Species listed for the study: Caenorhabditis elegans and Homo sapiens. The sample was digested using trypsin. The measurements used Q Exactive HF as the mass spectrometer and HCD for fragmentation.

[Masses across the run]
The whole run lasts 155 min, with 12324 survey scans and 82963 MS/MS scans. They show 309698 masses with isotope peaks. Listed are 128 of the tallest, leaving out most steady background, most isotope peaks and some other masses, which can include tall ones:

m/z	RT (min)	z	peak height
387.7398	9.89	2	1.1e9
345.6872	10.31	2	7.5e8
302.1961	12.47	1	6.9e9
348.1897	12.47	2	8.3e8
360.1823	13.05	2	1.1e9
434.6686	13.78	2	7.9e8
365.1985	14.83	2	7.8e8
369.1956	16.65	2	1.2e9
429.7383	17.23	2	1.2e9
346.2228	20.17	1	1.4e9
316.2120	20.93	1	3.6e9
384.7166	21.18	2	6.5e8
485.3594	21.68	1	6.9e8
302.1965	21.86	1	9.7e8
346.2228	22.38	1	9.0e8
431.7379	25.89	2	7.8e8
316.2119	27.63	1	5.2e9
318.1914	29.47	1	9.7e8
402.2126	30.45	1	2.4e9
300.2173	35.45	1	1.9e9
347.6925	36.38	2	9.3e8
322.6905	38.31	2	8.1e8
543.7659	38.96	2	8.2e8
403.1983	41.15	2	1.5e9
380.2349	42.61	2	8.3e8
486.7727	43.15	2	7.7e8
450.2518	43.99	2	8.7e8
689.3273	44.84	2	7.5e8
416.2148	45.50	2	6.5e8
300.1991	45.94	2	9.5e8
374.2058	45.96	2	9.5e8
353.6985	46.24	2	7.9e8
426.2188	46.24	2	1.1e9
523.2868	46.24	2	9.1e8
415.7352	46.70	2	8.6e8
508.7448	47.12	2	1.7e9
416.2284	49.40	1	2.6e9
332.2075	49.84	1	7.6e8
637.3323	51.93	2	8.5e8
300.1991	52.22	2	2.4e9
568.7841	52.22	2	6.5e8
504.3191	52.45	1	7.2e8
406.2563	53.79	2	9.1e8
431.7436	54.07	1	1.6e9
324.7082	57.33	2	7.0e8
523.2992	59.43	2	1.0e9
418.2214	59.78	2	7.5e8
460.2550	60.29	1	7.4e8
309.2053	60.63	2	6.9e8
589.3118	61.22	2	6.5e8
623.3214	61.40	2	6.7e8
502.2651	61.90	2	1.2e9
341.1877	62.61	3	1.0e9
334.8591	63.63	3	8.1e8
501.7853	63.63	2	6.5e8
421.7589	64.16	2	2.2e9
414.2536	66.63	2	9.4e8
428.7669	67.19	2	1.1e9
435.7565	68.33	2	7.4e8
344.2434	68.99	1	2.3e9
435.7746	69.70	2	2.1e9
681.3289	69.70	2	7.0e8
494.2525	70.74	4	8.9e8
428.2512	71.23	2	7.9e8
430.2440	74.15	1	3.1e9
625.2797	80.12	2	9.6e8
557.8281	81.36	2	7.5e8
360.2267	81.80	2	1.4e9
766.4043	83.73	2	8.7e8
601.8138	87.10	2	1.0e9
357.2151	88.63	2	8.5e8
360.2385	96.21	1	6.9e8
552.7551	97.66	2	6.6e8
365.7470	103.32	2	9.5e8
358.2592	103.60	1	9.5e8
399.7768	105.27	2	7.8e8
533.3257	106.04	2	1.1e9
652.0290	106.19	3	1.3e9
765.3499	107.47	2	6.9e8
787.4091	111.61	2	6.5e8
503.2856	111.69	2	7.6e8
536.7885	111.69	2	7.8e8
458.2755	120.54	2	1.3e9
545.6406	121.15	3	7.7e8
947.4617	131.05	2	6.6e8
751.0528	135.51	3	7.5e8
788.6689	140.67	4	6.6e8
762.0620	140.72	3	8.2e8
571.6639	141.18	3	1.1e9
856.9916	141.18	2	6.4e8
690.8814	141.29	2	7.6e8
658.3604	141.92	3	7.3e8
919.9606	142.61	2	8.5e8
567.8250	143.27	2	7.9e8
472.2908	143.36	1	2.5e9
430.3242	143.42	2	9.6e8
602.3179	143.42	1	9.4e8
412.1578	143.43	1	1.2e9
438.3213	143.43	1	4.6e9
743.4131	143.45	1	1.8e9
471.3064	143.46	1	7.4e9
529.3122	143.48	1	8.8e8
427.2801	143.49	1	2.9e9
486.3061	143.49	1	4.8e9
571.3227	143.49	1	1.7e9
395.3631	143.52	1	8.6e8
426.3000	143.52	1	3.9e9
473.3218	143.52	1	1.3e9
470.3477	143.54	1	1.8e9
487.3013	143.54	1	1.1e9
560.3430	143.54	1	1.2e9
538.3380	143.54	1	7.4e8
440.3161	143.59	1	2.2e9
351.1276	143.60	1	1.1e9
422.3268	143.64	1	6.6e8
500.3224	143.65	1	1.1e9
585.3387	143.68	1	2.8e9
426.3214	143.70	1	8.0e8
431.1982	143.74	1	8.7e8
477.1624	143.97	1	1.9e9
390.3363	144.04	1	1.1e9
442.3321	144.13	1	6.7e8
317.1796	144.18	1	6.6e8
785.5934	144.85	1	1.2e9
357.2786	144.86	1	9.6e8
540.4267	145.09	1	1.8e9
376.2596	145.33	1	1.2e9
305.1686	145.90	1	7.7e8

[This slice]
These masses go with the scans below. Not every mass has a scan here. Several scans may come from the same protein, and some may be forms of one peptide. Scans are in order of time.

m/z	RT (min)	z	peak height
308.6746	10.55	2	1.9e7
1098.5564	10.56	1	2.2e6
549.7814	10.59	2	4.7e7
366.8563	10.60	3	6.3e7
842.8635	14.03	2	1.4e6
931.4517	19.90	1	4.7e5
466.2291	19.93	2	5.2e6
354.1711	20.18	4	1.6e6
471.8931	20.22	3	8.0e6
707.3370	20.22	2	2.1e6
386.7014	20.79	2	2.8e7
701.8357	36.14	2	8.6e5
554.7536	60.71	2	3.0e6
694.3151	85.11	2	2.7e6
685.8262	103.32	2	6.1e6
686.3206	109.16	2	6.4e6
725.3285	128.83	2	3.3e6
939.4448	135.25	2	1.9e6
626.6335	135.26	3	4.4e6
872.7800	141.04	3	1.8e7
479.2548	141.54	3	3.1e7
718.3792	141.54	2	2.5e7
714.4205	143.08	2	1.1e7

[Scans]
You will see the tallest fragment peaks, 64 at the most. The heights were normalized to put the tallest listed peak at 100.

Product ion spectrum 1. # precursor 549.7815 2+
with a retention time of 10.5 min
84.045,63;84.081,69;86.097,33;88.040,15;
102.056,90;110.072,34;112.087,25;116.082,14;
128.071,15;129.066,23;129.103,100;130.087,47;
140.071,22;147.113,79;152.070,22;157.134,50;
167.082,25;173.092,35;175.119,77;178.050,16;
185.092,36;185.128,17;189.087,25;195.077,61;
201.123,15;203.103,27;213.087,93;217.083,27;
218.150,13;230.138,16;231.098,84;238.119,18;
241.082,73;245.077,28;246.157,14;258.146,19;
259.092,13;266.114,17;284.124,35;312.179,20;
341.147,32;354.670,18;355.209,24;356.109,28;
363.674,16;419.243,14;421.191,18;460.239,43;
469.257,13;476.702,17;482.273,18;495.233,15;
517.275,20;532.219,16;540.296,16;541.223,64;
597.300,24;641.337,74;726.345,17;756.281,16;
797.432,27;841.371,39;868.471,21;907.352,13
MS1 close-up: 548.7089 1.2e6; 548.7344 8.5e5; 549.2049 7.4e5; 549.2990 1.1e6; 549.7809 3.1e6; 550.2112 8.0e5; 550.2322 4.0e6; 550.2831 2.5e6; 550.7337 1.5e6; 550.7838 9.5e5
Best hit: ETAGVTANHAK - confident
Annotated peaks:
84.045 imm. E-H2O
84.081 imm. K-NH3
102.056 a(1)
110.072 imm. H
129.103 y(1)-H2O
130.087 y(1)-NH3
147.113 y(1)
201.123 y(2)-NH3
203.103 a(2)
213.087 b(2)-H2O
218.150 y(2)
231.098 b(2)
258.146 int(GVT)
284.124 b(3)-H2O
341.147 b(4)-H2O
355.209 y(3)
469.257 y(4)
641.337 y(6)
726.345 b(8)-H2O
797.432 y(8)
868.471 y(9)

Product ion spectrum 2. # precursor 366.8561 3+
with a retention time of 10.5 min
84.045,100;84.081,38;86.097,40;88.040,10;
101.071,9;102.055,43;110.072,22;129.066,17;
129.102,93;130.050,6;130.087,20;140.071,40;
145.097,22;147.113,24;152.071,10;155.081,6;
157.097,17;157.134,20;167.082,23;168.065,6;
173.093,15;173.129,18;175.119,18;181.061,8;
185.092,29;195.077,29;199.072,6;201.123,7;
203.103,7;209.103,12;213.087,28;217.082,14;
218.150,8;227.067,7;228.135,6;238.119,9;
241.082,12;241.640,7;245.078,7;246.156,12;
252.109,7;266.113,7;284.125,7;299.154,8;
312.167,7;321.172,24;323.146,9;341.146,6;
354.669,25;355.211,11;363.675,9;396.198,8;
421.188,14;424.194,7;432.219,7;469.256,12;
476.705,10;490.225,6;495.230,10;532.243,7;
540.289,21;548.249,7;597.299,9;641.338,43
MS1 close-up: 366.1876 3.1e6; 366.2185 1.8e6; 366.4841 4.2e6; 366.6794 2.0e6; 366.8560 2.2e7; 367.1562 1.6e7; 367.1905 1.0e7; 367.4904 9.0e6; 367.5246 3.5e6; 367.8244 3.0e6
The same neutral mass as scan 1, in a different charge state and at about the same time. The peaks in common include that scan's y(1), y(2), y(3), y(4) and y(6).
Best hit: ETAGVTANHAK - confident
Annotated peaks:
84.045 imm. E-H2O
84.081 imm. K-NH3
102.055 a(1)
110.072 imm. H
129.102 y(1)-H2O
130.087 y(1)-NH3
147.113 y(1)
201.123 y(2)-NH3
203.103 a(2)
213.087 b(2)-H2O
218.150 y(2)
228.135 int(AGV)
284.125 b(3)-H2O
312.167 y(6)-H2O^2
321.172 y(6)^2
323.146 int(ANH)
341.146 b(4)-H2O
355.211 y(3)
424.194 int(TANH)
469.256 y(4)
540.289 y(5)
641.338 y(6)

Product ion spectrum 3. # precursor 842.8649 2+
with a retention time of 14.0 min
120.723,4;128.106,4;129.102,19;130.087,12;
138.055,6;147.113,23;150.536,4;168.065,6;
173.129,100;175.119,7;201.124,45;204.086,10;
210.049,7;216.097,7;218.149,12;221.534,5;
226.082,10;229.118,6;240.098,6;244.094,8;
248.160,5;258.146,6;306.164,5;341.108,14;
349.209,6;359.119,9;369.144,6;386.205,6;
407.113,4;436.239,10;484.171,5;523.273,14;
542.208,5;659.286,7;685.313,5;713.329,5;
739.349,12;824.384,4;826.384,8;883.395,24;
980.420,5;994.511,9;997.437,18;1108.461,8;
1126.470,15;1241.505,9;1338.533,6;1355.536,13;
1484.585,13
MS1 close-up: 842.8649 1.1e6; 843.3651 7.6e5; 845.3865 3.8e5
Best hit: TVENDENGSSESSTTK - confident
Annotated peaks:
129.102 y(1)-H2O
130.087 y(1)-NH3
147.113 y(1)
173.129 a(2)
201.124 b(2)
216.097 int(EN-CO)
226.082 int(EN-H2O)
229.118 int(VE)
244.094 int(EN)
248.160 y(2)
341.108 int(END-H2O)
349.209 y(3)
359.119 int(END)
436.239 y(4)
523.273 y(5)
542.208 b(5)-NH3
739.349 y(7)
826.384 y(8)
883.395 y(9)
980.420 y(10)-NH3
997.437 y(10)
1108.461 y(11)-H2O
1126.470 y(11)
1241.505 y(12)
1338.533 y(13)-NH3
1355.536 y(13)
1484.585 y(14)

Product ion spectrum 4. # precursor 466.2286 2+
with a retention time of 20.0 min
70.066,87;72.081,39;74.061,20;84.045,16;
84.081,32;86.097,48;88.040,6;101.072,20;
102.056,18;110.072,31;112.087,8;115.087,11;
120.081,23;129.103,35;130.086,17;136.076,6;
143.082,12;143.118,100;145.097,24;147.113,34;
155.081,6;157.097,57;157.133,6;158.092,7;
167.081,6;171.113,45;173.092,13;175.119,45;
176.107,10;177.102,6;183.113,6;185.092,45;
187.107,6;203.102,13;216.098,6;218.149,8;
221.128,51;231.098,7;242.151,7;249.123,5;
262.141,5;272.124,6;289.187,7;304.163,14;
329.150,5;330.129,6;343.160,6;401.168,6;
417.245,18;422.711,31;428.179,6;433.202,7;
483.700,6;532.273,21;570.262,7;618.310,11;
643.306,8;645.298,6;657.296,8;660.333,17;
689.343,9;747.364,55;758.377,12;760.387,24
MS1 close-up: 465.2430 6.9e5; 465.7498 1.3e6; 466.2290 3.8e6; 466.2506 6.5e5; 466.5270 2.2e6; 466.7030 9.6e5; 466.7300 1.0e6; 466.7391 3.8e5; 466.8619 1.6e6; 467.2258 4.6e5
Best hit: SPSQDIER - confident
Annotated peaks:
70.066 imm. P
84.045 imm. E-H2O
86.097 imm. L/I
88.040 imm. D
101.072 imm. Q
102.056 imm. E
112.087 imm. R-NH3
157.097 a(2)
158.092 y(1)-NH3
167.081 b(2)-H2O
175.119 y(1)
185.092 b(2)
272.124 b(3)
304.163 y(2)
417.245 y(3)
422.711 y(7)^2
428.179 int(PSQD)
532.273 y(4)
643.306 y(5)-NH3
660.333 y(5)
747.364 y(6)
Likely also present: AVAAAEEAAK (2+, m/z 465.75): y(1) 147.113, b(2) 171.113, y(2) 218.149, b(3) 242.151, y(3) 289.187, y(6) 618.310, y(7) 689.343, y(8) 760.387

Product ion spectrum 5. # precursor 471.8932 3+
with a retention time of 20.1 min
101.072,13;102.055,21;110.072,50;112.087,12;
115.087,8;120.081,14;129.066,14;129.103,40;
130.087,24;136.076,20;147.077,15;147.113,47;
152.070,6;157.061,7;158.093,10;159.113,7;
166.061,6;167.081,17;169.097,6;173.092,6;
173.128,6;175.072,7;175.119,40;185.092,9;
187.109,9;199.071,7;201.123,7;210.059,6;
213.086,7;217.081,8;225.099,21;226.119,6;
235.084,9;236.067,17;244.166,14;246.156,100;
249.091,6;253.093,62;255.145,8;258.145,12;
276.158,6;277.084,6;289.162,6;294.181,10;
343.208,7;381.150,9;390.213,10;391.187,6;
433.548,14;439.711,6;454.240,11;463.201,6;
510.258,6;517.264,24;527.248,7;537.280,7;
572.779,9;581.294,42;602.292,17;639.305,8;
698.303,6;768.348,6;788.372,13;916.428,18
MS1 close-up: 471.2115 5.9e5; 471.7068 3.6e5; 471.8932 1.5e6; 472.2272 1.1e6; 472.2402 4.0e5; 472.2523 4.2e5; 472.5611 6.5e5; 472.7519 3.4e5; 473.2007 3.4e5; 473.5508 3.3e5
Best hit: DHQFQRPSGDAR - confident
Annotated peaks:
101.072 imm. Q
110.072 imm. H
112.087 imm. R-NH3
120.081 imm. F
158.093 y(1)-NH3
167.081 int(PS-H2O)
175.119 y(1)
185.092 int(PS)
225.099 a(2)
235.084 b(2)-H2O
246.156 y(2)
253.093 b(2)
381.150 b(3)
433.548 y(11)^3
517.264 y(9)^2
527.248 b(9)^2
572.779 y(10)-NH3^2
581.294 y(10)^2
602.292 y(6)

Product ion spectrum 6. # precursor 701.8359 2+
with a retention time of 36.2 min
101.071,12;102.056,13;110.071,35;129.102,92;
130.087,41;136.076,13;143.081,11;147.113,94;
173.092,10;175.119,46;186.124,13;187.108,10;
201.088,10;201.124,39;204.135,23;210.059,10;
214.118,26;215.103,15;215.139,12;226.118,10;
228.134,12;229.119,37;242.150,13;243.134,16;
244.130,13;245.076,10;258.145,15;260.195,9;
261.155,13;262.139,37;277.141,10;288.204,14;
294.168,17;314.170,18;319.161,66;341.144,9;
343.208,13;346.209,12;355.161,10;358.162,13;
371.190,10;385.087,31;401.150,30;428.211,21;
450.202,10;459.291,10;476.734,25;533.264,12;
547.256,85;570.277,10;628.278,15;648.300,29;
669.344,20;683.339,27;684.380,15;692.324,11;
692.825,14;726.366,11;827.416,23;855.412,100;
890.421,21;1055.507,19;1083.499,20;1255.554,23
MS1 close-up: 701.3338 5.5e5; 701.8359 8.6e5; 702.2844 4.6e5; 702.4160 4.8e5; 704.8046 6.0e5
Best hit: HREFVGEPMGDK picked at isotope +1 - confident
Annotated peaks:
102.056 imm. E
110.071 imm. H
129.102 y(1)-H2O
130.087 y(1)-NH3
147.113 y(1)
244.130 y(2)-H2O
262.139 y(2)
277.141 b(2)-NH3
294.168 b(2)
319.161 y(3)
358.162 y(7)-H2O^2
401.150 int(PMGD)
428.211 b(7)^2
450.202 y(4)
476.734 b(8)^2
547.256 y(5)
570.277 b(4)
628.278 b(11)^2
669.344 b(5)
692.324 parent-H2O^2
692.825 parent-NH3^2
726.366 b(6)
827.416 a(7)
855.412 b(7)
1055.507 a(9)
1083.499 b(9)
1255.554 b(11)

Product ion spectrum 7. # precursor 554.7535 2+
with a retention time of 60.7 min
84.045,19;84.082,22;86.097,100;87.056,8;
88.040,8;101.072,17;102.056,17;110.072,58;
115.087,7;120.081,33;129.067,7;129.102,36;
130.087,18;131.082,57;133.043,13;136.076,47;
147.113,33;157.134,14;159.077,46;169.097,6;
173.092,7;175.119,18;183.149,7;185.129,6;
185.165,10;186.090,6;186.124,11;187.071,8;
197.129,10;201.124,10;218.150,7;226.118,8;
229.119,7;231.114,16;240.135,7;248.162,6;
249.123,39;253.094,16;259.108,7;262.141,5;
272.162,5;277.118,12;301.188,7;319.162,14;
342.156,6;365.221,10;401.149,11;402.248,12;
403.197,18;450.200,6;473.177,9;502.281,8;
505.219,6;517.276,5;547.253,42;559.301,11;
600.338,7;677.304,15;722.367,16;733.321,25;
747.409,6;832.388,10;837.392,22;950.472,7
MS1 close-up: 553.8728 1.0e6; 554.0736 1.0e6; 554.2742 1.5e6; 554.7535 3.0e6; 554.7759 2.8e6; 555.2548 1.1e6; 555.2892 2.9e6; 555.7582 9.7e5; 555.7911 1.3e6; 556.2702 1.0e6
Best hit: EFVGEPMGDK - confident
Annotated peaks:
84.045 imm. E-H2O
84.082 imm. K-NH3
88.040 imm. D
102.056 a(1)
120.081 imm. F
129.102 y(1)-H2O
130.087 y(1)-NH3
147.113 y(1)
249.123 a(2)
259.108 b(2)-H2O
262.141 y(2)
277.118 b(2)
319.162 y(3)
401.149 int(PMGD)
450.200 y(4)
547.253 y(5)
733.321 y(7)
832.388 y(8)
Likely also present: SALDYGHFAK (2+, m/z 554.78): b(2) 159.077, y(2) 218.150, b(3) 272.162, y(3) 365.221, y(4) 502.281, y(5) 559.301, y(6) 722.367, y(7) 837.392, y(8) 950.472

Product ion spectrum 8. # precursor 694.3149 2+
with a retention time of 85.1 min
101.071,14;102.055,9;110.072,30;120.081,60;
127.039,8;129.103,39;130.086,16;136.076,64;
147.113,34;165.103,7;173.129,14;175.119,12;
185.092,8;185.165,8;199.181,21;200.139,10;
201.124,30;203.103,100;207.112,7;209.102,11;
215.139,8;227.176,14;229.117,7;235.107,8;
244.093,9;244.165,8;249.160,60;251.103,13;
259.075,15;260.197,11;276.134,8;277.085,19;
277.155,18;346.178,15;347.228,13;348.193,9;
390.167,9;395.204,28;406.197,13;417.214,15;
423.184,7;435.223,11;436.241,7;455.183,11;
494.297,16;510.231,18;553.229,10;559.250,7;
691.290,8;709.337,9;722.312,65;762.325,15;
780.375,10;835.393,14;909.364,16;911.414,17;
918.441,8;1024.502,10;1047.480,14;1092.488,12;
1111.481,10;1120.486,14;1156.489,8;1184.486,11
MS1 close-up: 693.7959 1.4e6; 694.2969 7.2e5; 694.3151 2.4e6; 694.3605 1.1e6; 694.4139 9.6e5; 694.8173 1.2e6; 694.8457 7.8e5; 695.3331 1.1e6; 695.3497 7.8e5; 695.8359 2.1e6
Best hit: YIEM(+15.99)IPDN(+0.98)GRY - confident
Annotated peaks:
102.055 imm. E
136.076 imm. Y
249.160 a(2)
277.155 b(2)
390.167 int(IEM(+15.99))
395.204 y(3)
406.197 b(3)
510.231 y(4)
553.229 b(4)
722.312 y(6)
835.393 y(7)
1047.480 y(9)-CH4SO
1111.481 y(9)

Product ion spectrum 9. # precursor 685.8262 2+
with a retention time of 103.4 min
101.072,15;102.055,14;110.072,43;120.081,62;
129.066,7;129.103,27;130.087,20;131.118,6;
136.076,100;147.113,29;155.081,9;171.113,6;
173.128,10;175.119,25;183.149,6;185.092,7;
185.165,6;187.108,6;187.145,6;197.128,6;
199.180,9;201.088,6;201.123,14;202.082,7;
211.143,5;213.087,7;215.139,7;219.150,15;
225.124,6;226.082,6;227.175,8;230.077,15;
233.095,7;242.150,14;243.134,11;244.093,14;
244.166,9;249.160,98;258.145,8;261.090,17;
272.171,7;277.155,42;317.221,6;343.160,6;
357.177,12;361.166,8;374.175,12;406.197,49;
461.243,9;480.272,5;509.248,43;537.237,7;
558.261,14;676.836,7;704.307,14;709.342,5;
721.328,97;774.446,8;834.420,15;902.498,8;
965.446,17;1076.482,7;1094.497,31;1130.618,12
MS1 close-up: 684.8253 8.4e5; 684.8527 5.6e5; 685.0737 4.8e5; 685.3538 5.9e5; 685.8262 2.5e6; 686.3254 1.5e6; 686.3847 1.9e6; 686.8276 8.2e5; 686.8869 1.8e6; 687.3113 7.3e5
Compared with scan 8, this peptide measures about 16.98 Da lighter. Recurring here: scan 8's b(2) and b(3). Shifted by that mass: that scan's y(9) to 1094.497.
Best hit: YIEMIPDNGRY - confident
Annotated peaks:
102.055 imm. E
136.076 imm. Y
183.149 int(IP-CO)
185.092 int(PD-CO)
202.082 int(DN-CO)
211.143 int(IP)
213.087 int(PD)
215.139 int(IE-CO)
225.124 int(IE-H2O)
230.077 int(DN)
233.095 int(EM-CO)
243.134 int(IE)
249.160 a(2)
261.090 int(EM)
277.155 b(2)
361.166 y(6)^2
374.175 int(IEM)
406.197 b(3)
509.248 y(4)
537.237 b(4)
704.307 y(6)-NH3
721.328 y(6)
834.420 y(7)
965.446 y(8)
1076.482 y(9)-H2O
1094.497 y(9)

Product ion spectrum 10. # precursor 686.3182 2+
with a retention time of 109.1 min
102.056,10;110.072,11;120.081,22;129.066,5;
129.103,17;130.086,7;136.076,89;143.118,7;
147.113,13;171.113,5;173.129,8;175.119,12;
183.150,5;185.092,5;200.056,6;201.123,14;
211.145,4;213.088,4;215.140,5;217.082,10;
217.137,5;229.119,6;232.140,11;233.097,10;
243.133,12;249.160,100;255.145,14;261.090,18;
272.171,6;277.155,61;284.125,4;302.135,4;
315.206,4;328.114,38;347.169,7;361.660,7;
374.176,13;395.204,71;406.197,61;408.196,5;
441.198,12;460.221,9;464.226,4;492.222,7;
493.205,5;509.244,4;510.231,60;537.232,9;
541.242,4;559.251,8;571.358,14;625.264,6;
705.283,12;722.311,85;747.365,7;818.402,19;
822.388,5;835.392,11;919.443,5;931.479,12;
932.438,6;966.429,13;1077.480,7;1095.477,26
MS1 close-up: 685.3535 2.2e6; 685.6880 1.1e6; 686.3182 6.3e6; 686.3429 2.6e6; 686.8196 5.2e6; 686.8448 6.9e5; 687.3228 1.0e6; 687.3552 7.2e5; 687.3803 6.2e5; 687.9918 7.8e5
Compared with scan 9, the neutral mass is about 0.98 Da heavier. The peaks in common include scan 9's b(2), b(3) and b(4). Shifted by that mass, divided by the ion's charge: scan 9's y(4) to 510.231, y(6) to 722.311, y(6)^2 to 361.660, y(7) to 835.392, y(8) to 966.429.
Best hit: YIEMIPDN(+0.98)GRY - confident
Annotated peaks:
102.056 imm. E
136.076 imm. Y
183.150 int(IP-CO)
185.092 int(PD-CO)
211.145 int(IP)
213.088 int(PD)
215.140 int(IE-CO)
233.097 int(EM-CO)
243.133 int(IE)
249.160 a(2)
261.090 int(EM)
277.155 b(2)
328.114 int(PDN(+0.98))
361.660 y(6)^2
374.176 int(IEM)
395.204 y(3)
406.197 b(3)
441.198 int(IPDN(+0.98))
492.222 y(4)-H2O
493.205 y(4)-NH3
509.244 a(4)
510.231 y(4)
537.232 b(4)
625.264 y(5)
705.283 y(6)-NH3
722.311 y(6)
747.365 b(6)
835.392 y(7)
966.429 y(8)
1077.480 y(9)-H2O
1095.477 y(9)

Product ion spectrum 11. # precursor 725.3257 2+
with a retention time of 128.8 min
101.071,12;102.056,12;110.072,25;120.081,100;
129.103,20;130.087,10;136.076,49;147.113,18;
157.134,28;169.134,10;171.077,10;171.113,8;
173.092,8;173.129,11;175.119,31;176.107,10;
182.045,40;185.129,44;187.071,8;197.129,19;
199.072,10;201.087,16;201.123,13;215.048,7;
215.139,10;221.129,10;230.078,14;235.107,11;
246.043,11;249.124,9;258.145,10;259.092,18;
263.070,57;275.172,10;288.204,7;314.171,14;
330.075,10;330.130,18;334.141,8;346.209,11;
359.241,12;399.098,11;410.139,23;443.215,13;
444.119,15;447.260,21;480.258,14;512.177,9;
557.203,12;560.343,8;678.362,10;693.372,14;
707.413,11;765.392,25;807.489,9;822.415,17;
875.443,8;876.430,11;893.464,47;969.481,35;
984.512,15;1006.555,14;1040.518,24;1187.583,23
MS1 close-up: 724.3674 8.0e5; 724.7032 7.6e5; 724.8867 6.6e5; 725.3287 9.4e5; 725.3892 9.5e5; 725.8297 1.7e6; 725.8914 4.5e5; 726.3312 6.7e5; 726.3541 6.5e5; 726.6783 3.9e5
Best hit: DM(+15.99)FAFENVGFTR - confident
Annotated peaks:
102.056 imm. E
120.081 imm. F
175.119 y(1)
199.072 b(2)-CH4SO
263.070 b(2)
410.139 b(3)
480.258 y(4)
693.372 y(6)
822.415 y(7)
969.481 y(8)
1040.518 y(9)
1187.583 y(10)
Likely also present: IAEEIGEFLTAQK (2+, m/z 724.89): y(1) 147.113, b(2) 185.129, y(2) 275.172, b(3) 314.171, y(3) 346.209, b(4) 443.215, y(4) 447.260, y(5) 560.343, y(6) 707.413, y(9) 1006.555

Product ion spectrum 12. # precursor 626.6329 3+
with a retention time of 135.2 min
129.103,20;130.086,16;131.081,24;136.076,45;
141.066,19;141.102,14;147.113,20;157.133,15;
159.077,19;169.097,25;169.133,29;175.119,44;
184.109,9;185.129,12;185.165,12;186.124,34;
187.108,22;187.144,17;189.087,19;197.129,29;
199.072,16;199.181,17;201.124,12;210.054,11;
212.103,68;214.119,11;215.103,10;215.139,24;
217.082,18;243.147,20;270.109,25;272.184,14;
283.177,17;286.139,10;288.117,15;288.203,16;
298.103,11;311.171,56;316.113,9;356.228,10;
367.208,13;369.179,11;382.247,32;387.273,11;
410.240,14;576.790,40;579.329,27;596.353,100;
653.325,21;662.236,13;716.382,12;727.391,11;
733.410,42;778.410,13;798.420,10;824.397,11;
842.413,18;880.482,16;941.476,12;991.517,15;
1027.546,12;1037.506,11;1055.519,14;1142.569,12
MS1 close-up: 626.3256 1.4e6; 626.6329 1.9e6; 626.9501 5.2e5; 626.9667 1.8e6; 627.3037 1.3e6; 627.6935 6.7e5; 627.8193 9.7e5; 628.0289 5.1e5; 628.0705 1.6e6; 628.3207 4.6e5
Best hit: ASEADVYDFFHPIRPN - confident
Annotated peaks:
131.081 a(2)
136.076 imm. Y
141.066 b(2)-H2O
159.077 b(2)
212.103 y(2)-H2O
270.109 b(3)-H2O
286.139 int(ADV)
288.117 b(3)
298.103 int(EAD-H2O)
316.113 int(EAD)
367.208 y(6)^2
579.329 y(5)-NH3
596.353 y(5)
653.325 y(10)^2
716.382 y(6)-NH3
733.410 y(6)
880.482 y(7)
1027.546 y(8)
1142.569 y(9)

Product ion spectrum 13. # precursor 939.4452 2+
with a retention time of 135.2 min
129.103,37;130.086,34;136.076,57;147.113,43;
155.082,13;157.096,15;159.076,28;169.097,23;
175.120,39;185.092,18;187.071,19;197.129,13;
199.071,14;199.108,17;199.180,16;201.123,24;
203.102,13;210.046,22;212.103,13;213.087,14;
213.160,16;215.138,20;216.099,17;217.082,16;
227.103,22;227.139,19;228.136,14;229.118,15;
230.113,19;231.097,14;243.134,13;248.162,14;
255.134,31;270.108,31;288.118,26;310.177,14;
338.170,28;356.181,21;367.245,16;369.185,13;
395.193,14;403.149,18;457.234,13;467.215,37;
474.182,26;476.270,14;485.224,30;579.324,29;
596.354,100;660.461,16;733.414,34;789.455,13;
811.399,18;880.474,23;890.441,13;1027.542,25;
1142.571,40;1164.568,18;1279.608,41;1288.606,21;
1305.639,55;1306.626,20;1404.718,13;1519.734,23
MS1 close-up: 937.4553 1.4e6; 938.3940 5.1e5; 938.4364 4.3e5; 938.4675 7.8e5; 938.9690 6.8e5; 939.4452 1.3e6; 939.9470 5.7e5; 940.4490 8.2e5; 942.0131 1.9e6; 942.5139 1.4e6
Same neutral mass as scan 12, at another charge and at about the same time. Recurring here: that scan's b(2), b(3), y(5), y(6), y(7), y(8) and y(9).
Best hit: ASEADVYDFFHPIRPN - confident
Annotated peaks:
136.076 imm. Y
159.076 b(2)
212.103 y(2)-H2O
213.087 y(2)-NH3
230.113 y(2)
270.108 b(3)-H2O
288.118 b(3)
367.245 int(PIR)
369.185 y(3)-NH3
403.149 int(SEAD)
474.182 b(5)
579.324 y(5)-NH3
596.354 y(5)
733.414 y(6)
880.474 y(7)
1027.542 y(8)
1142.571 y(9)
1288.606 y(10)-NH3
1305.639 y(10)
1404.718 y(11)
1519.734 y(12)

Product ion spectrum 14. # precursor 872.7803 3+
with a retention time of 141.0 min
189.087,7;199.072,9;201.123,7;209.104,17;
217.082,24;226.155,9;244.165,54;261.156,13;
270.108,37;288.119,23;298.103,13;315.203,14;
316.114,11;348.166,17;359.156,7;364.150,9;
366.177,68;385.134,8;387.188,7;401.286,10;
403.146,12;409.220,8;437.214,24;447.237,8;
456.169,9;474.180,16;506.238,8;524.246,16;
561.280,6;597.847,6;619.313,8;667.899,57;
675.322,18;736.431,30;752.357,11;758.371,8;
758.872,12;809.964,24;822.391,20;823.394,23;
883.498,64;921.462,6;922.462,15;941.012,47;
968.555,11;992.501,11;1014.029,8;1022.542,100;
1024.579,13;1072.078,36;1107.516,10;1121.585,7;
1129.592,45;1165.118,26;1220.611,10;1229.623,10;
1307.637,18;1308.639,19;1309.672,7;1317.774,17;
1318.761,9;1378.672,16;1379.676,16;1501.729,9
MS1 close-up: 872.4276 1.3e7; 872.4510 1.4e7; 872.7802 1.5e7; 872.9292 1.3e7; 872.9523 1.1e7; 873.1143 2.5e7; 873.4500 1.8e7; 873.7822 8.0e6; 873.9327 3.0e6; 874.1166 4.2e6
Relative to scan 12, the neutral mass is about 738.44 Da heavier. Shared peaks include that scan's b(3). Moved by the same mass, divided by the ion's charge: scan 12's y(6)^2 to 736.431 (y(12)^2 here), y(10)^2 to 1022.542 (y(16)^2 here).
Best hit: ASEADVYDFFHPIRPNQVELLR - confident
Annotated peaks:
189.087 int(SE-CO)
199.072 int(SE-H2O)
217.082 int(SE)
270.108 b(3)-H2O
288.119 b(3)
298.103 int(EAD-H2O)
315.203 y(5)^2
316.114 int(EAD)
359.156 b(4)
401.286 y(3)
403.146 int(SEAD)
456.169 b(5)-H2O
474.180 b(5)
667.899 y(11)^2
736.431 y(12)^2
809.964 y(13)^2
883.498 y(14)^2
941.012 y(15)^2
968.555 y(8)
1014.029 y(16)-NH3^2
1022.542 y(16)^2
1072.078 y(17)^2
1129.592 y(18)^2
1165.118 y(19)^2
1229.623 y(20)^2
1317.774 y(11)-NH3
Likely also present: DLHASLDAVFGGNWNK (2+, m/z 872.43): y(2) 261.156, b(3) 366.177, b(4) 437.214, y(3) 447.237, b(5) 524.246, y(4) 561.280, y(6) 675.322, b(7) 752.357, y(7) 822.391, b(8) 823.394, y(8) 921.462, b(9) 922.462, y(9) 992.501, y(10) 1107.516, y(11) 1220.611, y(12) 1307.637, y(13) 1378.672

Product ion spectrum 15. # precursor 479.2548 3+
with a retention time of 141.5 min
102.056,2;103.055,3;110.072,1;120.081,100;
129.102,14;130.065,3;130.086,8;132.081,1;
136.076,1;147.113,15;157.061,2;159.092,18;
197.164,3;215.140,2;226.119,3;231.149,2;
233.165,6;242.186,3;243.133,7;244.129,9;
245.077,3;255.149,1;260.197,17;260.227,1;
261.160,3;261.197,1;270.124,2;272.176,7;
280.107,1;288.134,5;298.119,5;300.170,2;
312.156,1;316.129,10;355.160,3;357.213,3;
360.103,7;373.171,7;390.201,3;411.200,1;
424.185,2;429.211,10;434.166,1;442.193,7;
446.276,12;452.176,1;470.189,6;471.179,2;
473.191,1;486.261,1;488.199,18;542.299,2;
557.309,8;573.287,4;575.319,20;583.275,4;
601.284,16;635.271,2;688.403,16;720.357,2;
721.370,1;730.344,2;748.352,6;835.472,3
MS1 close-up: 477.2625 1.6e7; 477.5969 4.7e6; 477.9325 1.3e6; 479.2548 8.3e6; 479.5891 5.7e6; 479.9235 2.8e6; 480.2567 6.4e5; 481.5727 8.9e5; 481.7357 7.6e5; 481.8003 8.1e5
Best hit: KDEDLFIEWLK - confident
Annotated peaks:
102.056 imm. E
120.081 imm. F
129.102 y(1)-H2O
130.086 y(1)-NH3
147.113 y(1)
159.092 imm. W
215.140 int(IE-CO)
226.119 b(2)-H2O
233.165 int(LF-CO)
242.186 y(2)-H2O
243.133 int(IE)
244.129 b(2)
245.077 int(DE)
260.197 y(2)
261.160 int(LF)
272.176 int(WL-CO)
288.134 int(EW-CO)
298.119 int(EW-H2O)
300.170 int(WL)
316.129 int(EW)
355.160 b(3)-H2O
360.103 int(DED)
373.171 b(3)
390.201 int(FIE)
411.200 int(IEW-H2O)
429.211 int(IEW)
446.276 y(3)
470.189 b(4)-H2O
473.191 int(DEDL)
488.199 b(4)
542.299 int(IEWL)
557.309 y(4)-H2O
573.287 a(5)
575.319 y(4)
583.275 b(5)-H2O
601.284 b(5)
688.403 y(5)
720.357 a(6)
730.344 b(6)-H2O
748.352 b(6)
835.472 y(6)

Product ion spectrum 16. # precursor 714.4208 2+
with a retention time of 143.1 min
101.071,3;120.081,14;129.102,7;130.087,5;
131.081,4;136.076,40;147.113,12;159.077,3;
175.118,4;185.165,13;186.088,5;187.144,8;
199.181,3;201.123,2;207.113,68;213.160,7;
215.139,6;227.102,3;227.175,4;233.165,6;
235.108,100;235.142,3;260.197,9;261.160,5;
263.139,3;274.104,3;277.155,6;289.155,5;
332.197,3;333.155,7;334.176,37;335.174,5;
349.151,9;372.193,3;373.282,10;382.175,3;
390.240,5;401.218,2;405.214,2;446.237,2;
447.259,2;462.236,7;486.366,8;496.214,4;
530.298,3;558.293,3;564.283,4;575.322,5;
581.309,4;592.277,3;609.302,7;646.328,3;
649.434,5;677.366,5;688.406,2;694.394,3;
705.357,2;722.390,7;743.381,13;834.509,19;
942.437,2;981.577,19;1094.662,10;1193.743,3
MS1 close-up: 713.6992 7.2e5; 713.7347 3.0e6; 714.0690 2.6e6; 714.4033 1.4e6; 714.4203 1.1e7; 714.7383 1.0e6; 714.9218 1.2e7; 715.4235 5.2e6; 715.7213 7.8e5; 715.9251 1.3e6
Best hit: AYVLFGQYLLLK - confident
Annotated peaks:
101.071 imm. Q
120.081 imm. F
129.102 y(1)-H2O
130.087 y(1)-NH3
136.076 imm. Y
147.113 y(1)
185.165 int(VL-CO)
186.088 int(GQ)
199.181 int(LL-CO)
207.113 a(2)
213.160 int(VL)
227.175 int(LL)
233.165 int(LF-CO)
235.108 b(2)
235.142 int(YV-CO)
260.197 y(2)
261.160 int(LF)
263.139 int(YV)
277.155 int(YL)
333.155 int(FGQ)
334.176 b(3)
349.151 int(GQY)
373.282 y(3)
390.240 int(YLL)
405.214 int(QYL)
446.237 int(LFGQ)
447.259 b(4)
462.236 int(GQYL)
486.366 y(4)
649.434 y(5)
834.509 y(7)
981.577 y(8)
1094.662 y(9)

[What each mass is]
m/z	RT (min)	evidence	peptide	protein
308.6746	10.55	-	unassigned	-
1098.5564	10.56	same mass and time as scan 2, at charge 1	ETAGVTANHAK	baf-1
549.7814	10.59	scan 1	ETAGVTANHAK	baf-1
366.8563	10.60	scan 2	ETAGVTANHAK	baf-1
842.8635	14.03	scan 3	TVENDENGSSESSTTK	Ovule protein (Q21196)
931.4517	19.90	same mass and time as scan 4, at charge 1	SPSQDIER	Ovule protein (Q21196)
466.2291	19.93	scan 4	SPSQDIER	Ovule protein (Q21196)
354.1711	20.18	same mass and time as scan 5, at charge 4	DHQFQRPSGDAR	hrpf-1
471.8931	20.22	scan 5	DHQFQRPSGDAR	hrpf-1
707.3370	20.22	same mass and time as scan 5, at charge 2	DHQFQRPSGDAR	hrpf-1
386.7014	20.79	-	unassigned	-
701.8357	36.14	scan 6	HREFVGEPMGDK picked at isotope +1	baf-1
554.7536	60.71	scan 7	EFVGEPMGDK	baf-1
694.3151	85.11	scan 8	YIEM(+15.99)IPDN(+0.98)GRY	hrpf-1
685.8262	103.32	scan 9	YIEMIPDNGRY	hrpf-1
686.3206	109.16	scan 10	YIEMIPDN(+0.98)GRY	hrpf-1
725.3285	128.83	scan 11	DM(+15.99)FAFENVGFTR	mdt-9
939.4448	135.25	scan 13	ASEADVYDFFHPIRPN	hrpf-1
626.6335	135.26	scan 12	ASEADVYDFFHPIRPN	hrpf-1
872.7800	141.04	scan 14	ASEADVYDFFHPIRPNQVELLR	hrpf-1
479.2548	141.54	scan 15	KDEDLFIEWLK	baf-1
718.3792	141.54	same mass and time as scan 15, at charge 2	KDEDLFIEWLK	baf-1
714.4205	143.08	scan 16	AYVLFGQYLLLK	baf-1

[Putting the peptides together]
- Scans 1, 2, 6, 7, 15 and 16: 5 peptides of Barrier-to-autointegration factor 1 (baf-1, Q03565). These scans cover residues 7-18 and 42-75 of its 89 residues.
- Scans 3 and 4: 2 peptides of Ovule protein (CELE_K03H1.7, Q21196). These scans cover residues 33-40 and 47-62 of its 88 residues.
- Scans 5, 8, 9, 10, 12, 13 and 14: 4 peptides of RRM domain-containing protein (hrpf-1, Q9BIB7). These scans cover residues 482-515 and 539-549 of its 549 residues.